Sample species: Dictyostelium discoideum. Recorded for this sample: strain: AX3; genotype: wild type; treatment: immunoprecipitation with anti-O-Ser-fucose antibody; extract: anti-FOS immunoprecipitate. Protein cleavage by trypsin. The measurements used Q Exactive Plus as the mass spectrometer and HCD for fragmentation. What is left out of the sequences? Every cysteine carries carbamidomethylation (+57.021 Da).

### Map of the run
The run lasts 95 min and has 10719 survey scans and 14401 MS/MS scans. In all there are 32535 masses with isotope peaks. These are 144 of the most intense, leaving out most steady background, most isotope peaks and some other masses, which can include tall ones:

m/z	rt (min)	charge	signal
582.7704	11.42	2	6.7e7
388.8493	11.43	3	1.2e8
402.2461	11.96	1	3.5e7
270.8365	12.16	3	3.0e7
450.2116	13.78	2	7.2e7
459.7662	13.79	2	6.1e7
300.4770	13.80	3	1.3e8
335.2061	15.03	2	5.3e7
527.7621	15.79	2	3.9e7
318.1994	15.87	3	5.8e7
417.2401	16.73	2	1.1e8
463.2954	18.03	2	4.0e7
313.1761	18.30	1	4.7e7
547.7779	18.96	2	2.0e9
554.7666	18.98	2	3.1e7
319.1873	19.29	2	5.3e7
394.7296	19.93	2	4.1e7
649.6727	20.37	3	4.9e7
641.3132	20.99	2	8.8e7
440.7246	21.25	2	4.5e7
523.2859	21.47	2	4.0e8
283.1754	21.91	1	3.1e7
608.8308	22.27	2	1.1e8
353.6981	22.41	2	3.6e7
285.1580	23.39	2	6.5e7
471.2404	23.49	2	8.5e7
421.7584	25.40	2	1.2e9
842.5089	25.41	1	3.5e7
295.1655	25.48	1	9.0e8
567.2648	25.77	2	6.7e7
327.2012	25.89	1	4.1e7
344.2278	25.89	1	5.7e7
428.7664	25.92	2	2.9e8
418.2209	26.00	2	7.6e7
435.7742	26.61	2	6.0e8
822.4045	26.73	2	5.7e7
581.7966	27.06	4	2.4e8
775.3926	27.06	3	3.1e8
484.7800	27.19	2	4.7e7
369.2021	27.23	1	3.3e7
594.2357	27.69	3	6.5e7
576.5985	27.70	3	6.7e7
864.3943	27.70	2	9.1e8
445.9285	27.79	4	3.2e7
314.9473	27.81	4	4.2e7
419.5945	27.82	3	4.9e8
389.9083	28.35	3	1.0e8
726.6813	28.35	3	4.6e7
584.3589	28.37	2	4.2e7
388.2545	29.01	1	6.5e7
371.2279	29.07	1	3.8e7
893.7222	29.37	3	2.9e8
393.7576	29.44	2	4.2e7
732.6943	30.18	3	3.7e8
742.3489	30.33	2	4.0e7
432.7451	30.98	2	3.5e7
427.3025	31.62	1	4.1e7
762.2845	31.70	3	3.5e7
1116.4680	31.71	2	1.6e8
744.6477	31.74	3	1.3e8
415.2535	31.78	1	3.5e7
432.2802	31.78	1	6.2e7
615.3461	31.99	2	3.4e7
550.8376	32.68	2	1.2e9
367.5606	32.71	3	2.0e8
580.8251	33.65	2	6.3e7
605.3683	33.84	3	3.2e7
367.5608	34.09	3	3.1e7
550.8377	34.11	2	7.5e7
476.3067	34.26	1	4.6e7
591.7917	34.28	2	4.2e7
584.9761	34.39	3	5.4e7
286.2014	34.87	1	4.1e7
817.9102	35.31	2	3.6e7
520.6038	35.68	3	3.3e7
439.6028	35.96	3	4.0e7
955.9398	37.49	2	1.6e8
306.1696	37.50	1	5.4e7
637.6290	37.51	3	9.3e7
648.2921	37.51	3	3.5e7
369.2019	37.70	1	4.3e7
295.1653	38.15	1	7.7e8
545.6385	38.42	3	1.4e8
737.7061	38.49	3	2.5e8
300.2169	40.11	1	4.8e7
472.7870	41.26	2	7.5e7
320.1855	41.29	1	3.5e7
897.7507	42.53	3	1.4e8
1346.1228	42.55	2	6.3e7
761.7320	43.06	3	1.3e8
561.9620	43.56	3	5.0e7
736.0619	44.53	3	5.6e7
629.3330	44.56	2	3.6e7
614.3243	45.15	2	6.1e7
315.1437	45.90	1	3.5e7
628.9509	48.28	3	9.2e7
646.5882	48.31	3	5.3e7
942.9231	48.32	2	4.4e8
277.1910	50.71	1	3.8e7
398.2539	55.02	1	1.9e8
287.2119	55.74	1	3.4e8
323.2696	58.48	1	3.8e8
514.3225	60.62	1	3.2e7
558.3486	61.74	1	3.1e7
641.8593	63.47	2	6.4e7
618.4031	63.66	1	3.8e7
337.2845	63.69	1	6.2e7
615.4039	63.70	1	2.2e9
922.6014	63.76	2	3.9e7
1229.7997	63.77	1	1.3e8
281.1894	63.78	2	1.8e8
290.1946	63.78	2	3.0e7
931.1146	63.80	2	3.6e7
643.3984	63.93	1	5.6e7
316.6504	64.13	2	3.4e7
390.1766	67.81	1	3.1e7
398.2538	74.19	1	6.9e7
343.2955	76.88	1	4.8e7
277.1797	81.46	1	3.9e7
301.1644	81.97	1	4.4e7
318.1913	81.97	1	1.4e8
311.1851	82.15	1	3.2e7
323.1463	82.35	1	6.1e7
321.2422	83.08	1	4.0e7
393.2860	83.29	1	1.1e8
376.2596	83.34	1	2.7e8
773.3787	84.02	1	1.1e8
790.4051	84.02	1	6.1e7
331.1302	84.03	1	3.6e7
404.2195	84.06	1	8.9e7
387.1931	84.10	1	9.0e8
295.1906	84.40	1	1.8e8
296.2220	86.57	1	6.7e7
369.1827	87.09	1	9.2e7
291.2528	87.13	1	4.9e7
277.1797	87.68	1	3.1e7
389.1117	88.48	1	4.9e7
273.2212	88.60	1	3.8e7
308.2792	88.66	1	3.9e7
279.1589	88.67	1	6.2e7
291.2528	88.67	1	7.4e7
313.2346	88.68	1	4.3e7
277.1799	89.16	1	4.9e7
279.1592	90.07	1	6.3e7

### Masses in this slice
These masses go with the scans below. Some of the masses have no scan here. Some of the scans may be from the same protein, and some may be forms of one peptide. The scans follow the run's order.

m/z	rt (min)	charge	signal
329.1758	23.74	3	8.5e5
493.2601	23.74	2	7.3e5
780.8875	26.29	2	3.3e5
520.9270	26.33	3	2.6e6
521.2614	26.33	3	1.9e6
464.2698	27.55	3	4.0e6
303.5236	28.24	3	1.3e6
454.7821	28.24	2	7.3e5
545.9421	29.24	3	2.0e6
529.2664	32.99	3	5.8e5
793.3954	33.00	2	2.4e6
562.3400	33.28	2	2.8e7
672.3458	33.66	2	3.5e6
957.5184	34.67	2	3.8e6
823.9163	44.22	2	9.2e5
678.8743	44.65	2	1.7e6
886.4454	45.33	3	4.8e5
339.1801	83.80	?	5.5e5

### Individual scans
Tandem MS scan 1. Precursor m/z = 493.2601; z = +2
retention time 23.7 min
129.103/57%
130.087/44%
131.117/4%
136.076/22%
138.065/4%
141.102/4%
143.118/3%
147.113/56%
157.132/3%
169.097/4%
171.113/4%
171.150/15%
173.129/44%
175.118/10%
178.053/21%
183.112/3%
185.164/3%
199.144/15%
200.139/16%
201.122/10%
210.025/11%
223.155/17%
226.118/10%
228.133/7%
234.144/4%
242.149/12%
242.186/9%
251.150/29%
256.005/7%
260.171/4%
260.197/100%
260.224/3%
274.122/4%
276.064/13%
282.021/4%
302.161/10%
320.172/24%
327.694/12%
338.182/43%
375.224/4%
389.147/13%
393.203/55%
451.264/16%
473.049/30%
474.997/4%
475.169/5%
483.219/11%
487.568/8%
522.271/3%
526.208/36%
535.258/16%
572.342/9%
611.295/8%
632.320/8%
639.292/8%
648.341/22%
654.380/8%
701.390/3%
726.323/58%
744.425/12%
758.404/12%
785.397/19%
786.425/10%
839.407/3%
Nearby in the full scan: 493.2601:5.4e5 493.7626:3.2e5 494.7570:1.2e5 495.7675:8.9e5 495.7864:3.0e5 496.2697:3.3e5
Suggested sequence: SLHLCDIK
Chance of being right: 99%
Annotated peaks: 129.103: y1-H2O; 130.087: y1-NH3; 147.113: y1; 173.129: a2; 183.112: b2-H2O; 201.122: b2; 223.155: internal LH-CO; 242.186: y2-H2O; 251.150: internal LH; 260.197: y2; 274.122: internal LC; 276.064: internal CD; 320.172: b3-H2O; 338.182: b3; 375.224: y3; 389.147: internal LCD; 393.203: y6^2; 451.264: b4; 526.208: internal HLCD; 535.258: y4; 611.295: b5; 648.341: y5; 726.323: b6; 785.397: y6; 839.407: b7

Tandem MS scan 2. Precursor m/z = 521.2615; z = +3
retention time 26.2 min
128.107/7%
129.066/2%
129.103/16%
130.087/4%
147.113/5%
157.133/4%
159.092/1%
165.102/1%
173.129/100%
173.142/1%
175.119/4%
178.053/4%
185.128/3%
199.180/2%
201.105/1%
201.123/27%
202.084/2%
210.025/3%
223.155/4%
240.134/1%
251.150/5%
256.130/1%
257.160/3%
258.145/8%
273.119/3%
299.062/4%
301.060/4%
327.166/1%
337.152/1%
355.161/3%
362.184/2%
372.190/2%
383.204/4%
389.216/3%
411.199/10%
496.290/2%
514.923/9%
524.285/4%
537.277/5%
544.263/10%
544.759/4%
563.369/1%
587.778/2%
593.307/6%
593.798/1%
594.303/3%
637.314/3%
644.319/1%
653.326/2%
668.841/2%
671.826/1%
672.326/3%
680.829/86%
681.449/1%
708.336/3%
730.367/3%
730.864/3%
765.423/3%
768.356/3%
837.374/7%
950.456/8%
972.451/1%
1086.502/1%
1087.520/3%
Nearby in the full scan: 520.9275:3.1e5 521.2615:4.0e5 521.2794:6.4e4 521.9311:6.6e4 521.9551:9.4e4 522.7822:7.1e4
Suggested sequence: TVSSVHLEDGFNQK with an M+1 precursor
Chance of being right: 99%
Annotated peaks: 129.103: y1-H2O; 130.087: y1-NH3; 147.113: y1; 173.129: a2; 201.123: b2; 223.155: internal HL-CO; 251.150: internal HL; 257.160: y2-H2O; 258.145: y2-NH3; 372.190: y3-NH3; 389.216: y3; 411.199: internal SSVH; 514.923: precursor-H2O^3; 544.263: y9^2; 593.307: y5; 593.798: y10^2; 594.303: y10^2 13C; 637.314: y11^2; 671.826: y12-H2O^2; 672.326: y12-NH3^2; 680.829: y12^2; 708.336: y6; 730.367: y13^2; 730.864: y13^2 13C; 837.374: y7; 950.456: y8; 1087.520: y9

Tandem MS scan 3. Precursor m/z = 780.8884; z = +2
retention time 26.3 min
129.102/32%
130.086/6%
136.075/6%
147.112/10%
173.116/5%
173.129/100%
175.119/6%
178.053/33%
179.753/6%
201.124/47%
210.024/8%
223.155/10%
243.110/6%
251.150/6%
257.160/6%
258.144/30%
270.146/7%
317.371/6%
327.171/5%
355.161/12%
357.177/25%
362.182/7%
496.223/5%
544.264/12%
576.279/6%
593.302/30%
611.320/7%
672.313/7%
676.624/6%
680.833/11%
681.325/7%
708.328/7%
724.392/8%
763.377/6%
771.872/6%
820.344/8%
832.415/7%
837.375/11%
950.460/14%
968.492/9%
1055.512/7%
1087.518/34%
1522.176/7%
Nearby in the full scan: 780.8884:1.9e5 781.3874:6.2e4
Suggested sequence: TVSSVHLEDGFNQK
Chance of being right: 99%
Annotated peaks: 129.102: y1-H2O; 130.086: y1-NH3; 147.112: y1; 173.129: a2; 201.124: b2; 223.155: internal HL-CO; 243.110: internal NQ; 251.150: internal HL; 257.160: y2-H2O; 258.144: y2-NH3; 270.146: b3-H2O; 357.177: b4-H2O; 544.264: y9^2; 576.279: y5-NH3; 593.302: y5; 611.320: b6; 672.313: y12-NH3^2; 680.833: y12^2; 708.328: y6; 724.392: b7; 771.872: precursor-H2O^2; 820.344: y7-NH3; 837.375: y7; 950.460: y8; 1087.518: y9

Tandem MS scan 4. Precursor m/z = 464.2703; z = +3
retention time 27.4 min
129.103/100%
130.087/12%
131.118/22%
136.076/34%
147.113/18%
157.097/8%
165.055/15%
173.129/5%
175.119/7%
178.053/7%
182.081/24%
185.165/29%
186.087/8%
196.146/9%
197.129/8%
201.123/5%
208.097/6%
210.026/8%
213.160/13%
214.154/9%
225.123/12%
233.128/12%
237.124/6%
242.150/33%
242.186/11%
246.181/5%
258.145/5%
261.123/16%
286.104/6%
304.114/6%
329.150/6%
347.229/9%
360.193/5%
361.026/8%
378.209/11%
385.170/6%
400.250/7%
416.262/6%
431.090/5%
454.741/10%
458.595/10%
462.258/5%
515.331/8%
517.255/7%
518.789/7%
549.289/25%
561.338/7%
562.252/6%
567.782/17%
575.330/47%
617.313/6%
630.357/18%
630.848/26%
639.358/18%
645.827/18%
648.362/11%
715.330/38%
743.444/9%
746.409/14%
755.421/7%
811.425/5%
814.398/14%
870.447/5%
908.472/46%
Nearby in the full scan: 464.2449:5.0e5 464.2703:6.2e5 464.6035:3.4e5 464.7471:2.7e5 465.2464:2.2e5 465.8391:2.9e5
Suggested sequence: LQIKPYVSDTVK
Chance of being right: 99%
Annotated peaks: 129.103: y1-H2O; 130.087: y1-NH3; 136.076: immonium Y; 147.113: y1; 173.129: internal TV-CO; 201.123: internal TV; 214.154: a2; 225.123: b2-NH3; 233.128: internal PY-CO; 242.150: b2; 242.186: internal IK; 246.181: y2; 261.123: internal PY; 286.104: internal SDT-H2O; 304.114: internal SDT; 347.229: y3; 360.193: internal PYV; 454.741: y8^2; 458.595: precursor-NH3^3; 462.258: y4; 518.789: y9^2; 549.289: y5; 562.252: internal PYVSD; 575.330: y10^2; 630.848: y11-NH3^2; 639.358: y11^2; 648.362: y6; 743.444: b6; 811.425: y7; 908.472: y8

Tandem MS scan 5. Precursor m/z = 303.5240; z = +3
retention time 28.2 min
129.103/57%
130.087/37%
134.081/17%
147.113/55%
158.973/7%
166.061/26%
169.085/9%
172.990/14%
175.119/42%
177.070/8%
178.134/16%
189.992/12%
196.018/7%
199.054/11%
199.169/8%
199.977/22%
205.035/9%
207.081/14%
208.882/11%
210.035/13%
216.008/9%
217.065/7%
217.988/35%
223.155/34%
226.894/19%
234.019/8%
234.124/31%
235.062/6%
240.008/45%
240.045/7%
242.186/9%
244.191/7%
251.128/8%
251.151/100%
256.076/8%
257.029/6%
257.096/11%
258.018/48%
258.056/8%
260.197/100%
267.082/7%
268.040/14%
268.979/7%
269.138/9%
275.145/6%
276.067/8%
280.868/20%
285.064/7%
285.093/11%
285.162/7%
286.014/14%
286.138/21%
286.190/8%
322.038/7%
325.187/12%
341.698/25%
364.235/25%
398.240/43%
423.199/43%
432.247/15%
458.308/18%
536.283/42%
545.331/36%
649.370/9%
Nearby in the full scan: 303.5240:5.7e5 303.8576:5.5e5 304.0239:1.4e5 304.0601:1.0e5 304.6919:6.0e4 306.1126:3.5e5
Suggested sequence: LLHLGDIK
Chance of being right: 99%
Annotated peaks: 129.103: y1-H2O; 130.087: y1-NH3; 147.113: y1; 242.186: y2-H2O; 260.197: y2; 286.138: internal LGD; 325.187: b6^2; 341.698: y6^2; 364.235: b3; 398.240: y7^2; 423.199: internal HLGD; 432.247: y4; 545.331: y5; 649.370: b6

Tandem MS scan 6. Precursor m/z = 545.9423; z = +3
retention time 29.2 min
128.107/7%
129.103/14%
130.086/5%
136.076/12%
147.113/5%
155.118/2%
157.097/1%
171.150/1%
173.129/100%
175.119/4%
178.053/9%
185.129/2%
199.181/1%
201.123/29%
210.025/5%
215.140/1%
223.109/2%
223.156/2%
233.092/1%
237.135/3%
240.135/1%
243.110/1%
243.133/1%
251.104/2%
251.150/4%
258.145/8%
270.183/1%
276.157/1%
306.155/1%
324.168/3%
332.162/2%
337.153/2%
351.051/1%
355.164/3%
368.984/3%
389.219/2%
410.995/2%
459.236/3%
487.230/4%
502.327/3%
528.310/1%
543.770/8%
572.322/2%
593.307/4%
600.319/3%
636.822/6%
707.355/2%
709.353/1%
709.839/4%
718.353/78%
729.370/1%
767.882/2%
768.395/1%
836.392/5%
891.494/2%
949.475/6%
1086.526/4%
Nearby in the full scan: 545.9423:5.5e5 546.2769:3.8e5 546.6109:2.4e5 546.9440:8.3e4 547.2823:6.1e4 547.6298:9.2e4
Suggested sequence: TVYSVHLENGFNQK
Chance of being right: 99%
Annotated peaks: 129.103: y1-H2O; 130.086: y1-NH3; 136.076: immonium Y; 147.113: y1; 173.129: a2; 201.123: b2; 215.140: internal LE-CO; 223.109: internal YS-CO; 223.156: internal HL-CO; 233.092: internal YS-H2O; 237.135: internal VH; 243.110: internal NQ; 243.133: internal LE; 251.104: internal YS; 251.150: internal HL; 258.145: y2-NH3; 306.155: internal SVH-H2O; 324.168: internal SVH; 389.219: y3; 487.230: internal YSVH; 543.770: y9^2; 593.307: y5; 636.822: y11^2; 707.355: y6; 709.353: y12-H2O^2; 709.839: y12-NH3^2; 718.353: y12^2; 767.882: y13^2; 836.392: y7; 949.475: y8; 1086.526: y9

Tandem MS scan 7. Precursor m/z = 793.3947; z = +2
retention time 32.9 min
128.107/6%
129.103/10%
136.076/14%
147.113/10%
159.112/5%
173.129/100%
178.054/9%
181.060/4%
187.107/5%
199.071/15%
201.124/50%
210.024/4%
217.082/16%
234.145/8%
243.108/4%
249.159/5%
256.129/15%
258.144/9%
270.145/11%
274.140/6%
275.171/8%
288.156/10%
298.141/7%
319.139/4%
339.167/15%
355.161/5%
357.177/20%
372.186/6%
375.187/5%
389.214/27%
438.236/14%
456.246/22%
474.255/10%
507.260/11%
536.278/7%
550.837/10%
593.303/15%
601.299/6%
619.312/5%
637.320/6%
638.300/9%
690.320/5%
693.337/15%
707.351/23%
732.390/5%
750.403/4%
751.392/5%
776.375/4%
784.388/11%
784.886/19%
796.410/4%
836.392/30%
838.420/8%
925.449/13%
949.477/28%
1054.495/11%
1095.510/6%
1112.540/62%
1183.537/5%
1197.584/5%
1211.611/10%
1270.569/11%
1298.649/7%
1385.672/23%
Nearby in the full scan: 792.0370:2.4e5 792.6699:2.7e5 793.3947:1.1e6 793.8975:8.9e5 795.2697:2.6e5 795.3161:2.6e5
Suggested sequence: TVSSVYLENGFNQK
Chance of being right: 99%
Annotated peaks: 129.103: y1-H2O; 136.076: immonium Y; 147.113: y1; 159.112: internal VS-CO; 173.129: a2; 187.107: internal VS; 201.124: b2; 243.108: internal NQ; 256.129: internal VSS-H2O; 258.144: y2-NH3; 270.145: b3-H2O; 274.140: internal VSS; 275.171: y2; 288.156: b3; 319.139: internal NGF; 357.177: b4-H2O; 372.186: y3-NH3; 375.187: b4; 389.214: y3; 456.246: b5-H2O; 474.255: b5; 536.278: y4; 593.303: y5; 619.312: b6-H2O; 637.320: b6; 690.320: y6-NH3; 693.337: y12^2; 707.351: y6; 732.390: b7-H2O; 750.403: b7; 784.388: precursor-H2O^2; 784.886: precursor-NH3^2; 836.392: y7; 949.477: y8; 1095.510: y9-NH3; 1112.540: y9; 1197.584: b11; 1211.611: y10; 1298.649: y11; 1385.672: y12

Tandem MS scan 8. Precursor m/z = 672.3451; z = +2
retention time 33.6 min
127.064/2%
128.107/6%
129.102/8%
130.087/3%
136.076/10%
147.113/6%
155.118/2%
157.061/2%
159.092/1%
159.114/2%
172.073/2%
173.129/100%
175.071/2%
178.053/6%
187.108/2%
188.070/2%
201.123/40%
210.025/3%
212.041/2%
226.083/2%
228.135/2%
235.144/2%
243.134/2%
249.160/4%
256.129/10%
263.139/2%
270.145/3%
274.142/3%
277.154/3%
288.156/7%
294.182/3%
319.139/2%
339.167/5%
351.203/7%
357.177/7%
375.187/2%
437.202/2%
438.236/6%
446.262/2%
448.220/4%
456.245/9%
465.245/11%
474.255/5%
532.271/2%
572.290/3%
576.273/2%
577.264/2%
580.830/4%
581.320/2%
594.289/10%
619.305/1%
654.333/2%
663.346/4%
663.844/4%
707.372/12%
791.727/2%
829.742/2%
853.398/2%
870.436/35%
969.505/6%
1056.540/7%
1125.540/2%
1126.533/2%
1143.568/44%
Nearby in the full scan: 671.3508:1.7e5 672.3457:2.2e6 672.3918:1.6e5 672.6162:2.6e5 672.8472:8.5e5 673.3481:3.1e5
Suggested sequence: TVSSVYLENGFK
Chance of being right: 99%
Annotated peaks: 129.102: y1-H2O; 130.087: y1-NH3; 136.076: immonium Y; 147.113: y1; 157.061: internal SS-H2O; 159.114: internal VS-CO; 172.073: internal NG; 173.129: a2; 175.071: internal SS; 187.108: internal VS; 201.123: b2; 235.144: internal VY-CO; 243.134: internal LE; 256.129: internal VSS-H2O; 263.139: internal VY; 270.145: b3-H2O; 274.142: internal VSS; 277.154: y2-NH3; 288.156: b3; 294.182: y2; 319.139: internal NGF; 351.203: y3; 357.177: b4-H2O; 375.187: b4; 437.202: internal SSVY; 446.262: a5; 448.220: y4-NH3; 456.245: b5-H2O; 465.245: y4; 474.255: b5; 572.290: y10^2; 576.273: y5-H2O; 577.264: y5-NH3; 594.289: y5; 619.305: b6-H2O; 663.346: precursor-H2O^2; 663.844: precursor-H2O^2 13C; 707.372: y6; 870.436: y7; 969.505: y8; 1056.540: y9; 1126.533: y10-NH3; 1143.568: y10

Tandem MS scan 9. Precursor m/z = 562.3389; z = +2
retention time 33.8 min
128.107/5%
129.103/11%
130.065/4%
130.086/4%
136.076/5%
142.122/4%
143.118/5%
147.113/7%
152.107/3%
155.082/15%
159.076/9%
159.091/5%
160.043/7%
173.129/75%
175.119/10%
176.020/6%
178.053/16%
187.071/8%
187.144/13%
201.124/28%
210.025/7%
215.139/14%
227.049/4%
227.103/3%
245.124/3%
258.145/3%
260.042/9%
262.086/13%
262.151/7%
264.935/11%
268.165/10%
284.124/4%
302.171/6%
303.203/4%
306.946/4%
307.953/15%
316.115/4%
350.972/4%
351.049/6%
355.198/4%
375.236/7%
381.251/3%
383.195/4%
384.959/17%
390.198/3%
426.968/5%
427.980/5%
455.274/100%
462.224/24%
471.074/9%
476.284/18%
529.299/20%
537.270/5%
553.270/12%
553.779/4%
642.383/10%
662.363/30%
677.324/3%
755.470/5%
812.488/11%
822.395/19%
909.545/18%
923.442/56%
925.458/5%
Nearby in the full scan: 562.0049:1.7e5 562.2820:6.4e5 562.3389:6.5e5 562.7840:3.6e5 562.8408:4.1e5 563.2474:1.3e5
Suggested sequence: LTPGILPEGVK
Chance of being right: 99%
Annotated peaks: 129.103: y1-H2O; 130.086: y1-NH3; 147.113: y1; 187.144: a2; 215.139: b2; 268.165: internal PGI; 284.124: internal PEG; 303.203: y3; 381.251: internal PGIL; 383.195: internal PEGV; 455.274: y9^2; 529.299: y5; 642.383: y6; 755.470: y7; 812.488: y8; 909.545: y9

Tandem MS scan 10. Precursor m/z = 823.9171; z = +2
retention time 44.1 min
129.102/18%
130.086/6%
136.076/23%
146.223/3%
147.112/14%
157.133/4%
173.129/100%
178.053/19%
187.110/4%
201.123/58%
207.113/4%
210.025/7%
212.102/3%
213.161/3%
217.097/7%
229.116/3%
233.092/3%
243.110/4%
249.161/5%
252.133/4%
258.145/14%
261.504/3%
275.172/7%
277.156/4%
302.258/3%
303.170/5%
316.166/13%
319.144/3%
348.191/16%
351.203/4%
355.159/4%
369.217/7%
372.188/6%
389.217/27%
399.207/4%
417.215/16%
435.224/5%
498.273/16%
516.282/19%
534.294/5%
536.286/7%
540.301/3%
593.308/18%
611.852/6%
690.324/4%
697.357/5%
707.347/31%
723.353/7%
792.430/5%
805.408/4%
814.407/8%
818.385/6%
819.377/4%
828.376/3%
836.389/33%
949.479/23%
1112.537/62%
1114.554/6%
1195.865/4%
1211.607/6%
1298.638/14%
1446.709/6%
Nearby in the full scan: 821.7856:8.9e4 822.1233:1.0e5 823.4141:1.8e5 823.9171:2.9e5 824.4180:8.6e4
Suggested sequence: TVFSVYLENGFNQK with an M+1 precursor
Chance of being right: 99%
Annotated peaks: 129.102: y1-H2O; 130.086: y1-NH3; 136.076: immonium Y; 147.112: y1; 173.129: a2; 187.110: internal SV; 201.123: b2; 243.110: internal NQ; 249.161: internal YL-CO; 258.145: y2-NH3; 275.172: y2; 277.156: internal YL; 348.191: b3; 372.188: y3-NH3; 389.217: y3; 417.215: b4-H2O; 435.224: b4; 516.282: b5-H2O; 534.294: b5; 536.286: y4; 593.308: y5; 690.324: y6-NH3; 697.357: b6; 707.347: y6; 723.353: y12^2; 792.430: b7-H2O; 814.407: precursor-H2O^2; 818.385: y7-H2O; 836.389: y7; 949.479: y8; 1112.537: y9; 1211.607: y10; 1298.638: y11

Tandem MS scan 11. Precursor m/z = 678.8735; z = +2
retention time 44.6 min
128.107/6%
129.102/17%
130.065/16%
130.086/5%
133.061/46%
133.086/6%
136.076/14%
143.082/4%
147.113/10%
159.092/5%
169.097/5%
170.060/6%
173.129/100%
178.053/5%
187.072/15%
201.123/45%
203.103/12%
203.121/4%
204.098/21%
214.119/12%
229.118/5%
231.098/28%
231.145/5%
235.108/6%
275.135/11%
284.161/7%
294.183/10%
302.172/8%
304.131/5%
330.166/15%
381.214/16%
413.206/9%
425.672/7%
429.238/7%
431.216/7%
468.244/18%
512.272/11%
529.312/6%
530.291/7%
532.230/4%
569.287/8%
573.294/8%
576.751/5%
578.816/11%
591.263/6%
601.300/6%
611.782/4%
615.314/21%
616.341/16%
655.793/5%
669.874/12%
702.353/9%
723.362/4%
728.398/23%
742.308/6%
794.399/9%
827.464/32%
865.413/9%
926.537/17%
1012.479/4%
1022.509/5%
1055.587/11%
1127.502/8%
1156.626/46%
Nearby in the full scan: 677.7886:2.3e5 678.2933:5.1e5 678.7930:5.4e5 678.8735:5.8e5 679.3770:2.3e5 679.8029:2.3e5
Suggested sequence: TVTEVVIFSSFK
Chance of being right: 99%
Annotated peaks: 129.102: y1-H2O; 130.086: y1-NH3; 147.113: y1; 173.129: a2; 201.123: b2; 203.103: internal TE-CO; 229.118: internal EV; 231.098: internal TE; 235.108: internal FS; 284.161: b3-H2O; 294.183: y2; 302.172: b3; 330.166: internal VTE; 381.214: y3; 413.206: b4-H2O; 429.238: internal VTEV; 431.216: b4; 468.244: y4; 512.272: b5-H2O; 578.816: y10^2; 615.314: y5; 669.874: precursor-H2O^2; 728.398: y6; 827.464: y7; 926.537: y8; 1055.587: y9; 1156.626: y10

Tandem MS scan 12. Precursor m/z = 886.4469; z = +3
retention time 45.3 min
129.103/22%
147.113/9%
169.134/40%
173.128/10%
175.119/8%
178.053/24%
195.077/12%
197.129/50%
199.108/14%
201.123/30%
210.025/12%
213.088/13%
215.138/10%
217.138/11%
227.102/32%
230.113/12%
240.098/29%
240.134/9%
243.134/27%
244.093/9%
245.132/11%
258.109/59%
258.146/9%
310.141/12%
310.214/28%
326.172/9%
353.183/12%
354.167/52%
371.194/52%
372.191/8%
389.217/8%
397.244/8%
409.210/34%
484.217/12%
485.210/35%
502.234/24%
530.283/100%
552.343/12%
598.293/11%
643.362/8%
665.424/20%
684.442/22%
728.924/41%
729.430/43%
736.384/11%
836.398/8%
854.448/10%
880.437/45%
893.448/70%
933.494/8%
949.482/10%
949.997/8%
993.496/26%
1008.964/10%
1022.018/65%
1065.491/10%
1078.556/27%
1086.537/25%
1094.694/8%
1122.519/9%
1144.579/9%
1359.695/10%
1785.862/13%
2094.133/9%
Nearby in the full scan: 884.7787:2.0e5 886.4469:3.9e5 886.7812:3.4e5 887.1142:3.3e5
Suggested sequence: QELMIGSIPETVSSVHLENGFNQK
Chance of being right: 99%
Annotated peaks: 129.103: y1-H2O; 147.113: y1; 173.128: internal SI-CO; 199.108: internal PE-CO; 201.123: internal SI; 215.138: internal EL-CO; 217.138: internal LM-CO; 227.102: internal PE; 230.113: a2; 240.098: b2-H2O; 243.134: internal EL; 244.093: internal EN; 245.132: internal LM; 258.109: b2; 258.146: y2-NH3; 353.183: b3-H2O; 354.167: b3-NH3; 371.194: b3; 372.191: y3-NH3; 389.217: y3; 484.217: b4-H2O; 485.210: b4-NH3; 502.234: b4; 598.293: b5-NH3; 836.398: y7; 854.448: b8-H2O; 880.437: precursor-H2O^3; 893.448: y16^2; 949.482: y8; 949.997: y17^2; 993.496: y18^2; 1022.018: y19^2; 1078.556: y20^2; 1086.537: y9; 1785.862: y16

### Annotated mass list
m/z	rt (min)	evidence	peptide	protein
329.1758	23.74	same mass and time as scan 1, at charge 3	SLHLCDIK	FNIP repeat-containing protein (Q1ZXF9)
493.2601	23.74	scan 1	SLHLCDIK	FNIP repeat-containing protein (Q1ZXF9)
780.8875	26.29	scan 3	TVSSVHLEDGFNQK	FNIP repeat-containing protein (Q1ZXF9)
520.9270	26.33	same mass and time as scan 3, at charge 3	TVSSVHLEDGFNQK	FNIP repeat-containing protein (Q1ZXF9)
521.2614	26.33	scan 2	TVSSVHLEDGFNQK with an M+1 precursor	FNIP repeat-containing protein (Q1ZXF9)
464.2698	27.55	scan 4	LQIKPYVSDTVK	FNIP repeat-containing protein (Q1ZXF9)
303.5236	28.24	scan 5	LLHLGDIK	FNIP repeat-containing protein (Q1ZXF9)
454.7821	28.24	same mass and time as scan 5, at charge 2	LLHLGDIK	FNIP repeat-containing protein (Q1ZXF9)
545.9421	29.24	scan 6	TVYSVHLENGFNQK	FNIP repeat-containing protein (Q1ZXF9)
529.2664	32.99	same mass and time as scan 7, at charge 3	TVSSVYLENGFNQK	FNIP repeat-containing protein (Q1ZXF9)
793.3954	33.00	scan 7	TVSSVYLENGFNQK	FNIP repeat-containing protein (Q1ZXF9)
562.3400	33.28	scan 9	LTPGILPEGVK	FNIP repeat-containing protein (Q1ZXF9)
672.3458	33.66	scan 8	TVSSVYLENGFK	FNIP repeat-containing protein (Q1ZXF9)
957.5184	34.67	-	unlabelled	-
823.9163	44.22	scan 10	TVFSVYLENGFNQK with an M+1 precursor	FNIP repeat-containing protein (Q1ZXF9)
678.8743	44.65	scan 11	TVTEVVIFSSFK	FNIP repeat-containing protein (Q1ZXF9)
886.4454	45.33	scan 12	QELMIGSIPETVSSVHLENGFNQK	FNIP repeat-containing protein (Q1ZXF9)
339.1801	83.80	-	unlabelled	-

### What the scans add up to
- Scans 1, 2, 3, 4, 5, 6, 7, 8, 9, 10, 11 and 12: 11 peptides of FNIP repeat-containing protein (DDB_G0283195, Q1ZXF9). These scans cover residues 722-746, 765-778, 808-821, 851-862, 876-883, 894-907, 927-950, 962-969 and 980-1003 of its 1007 residues.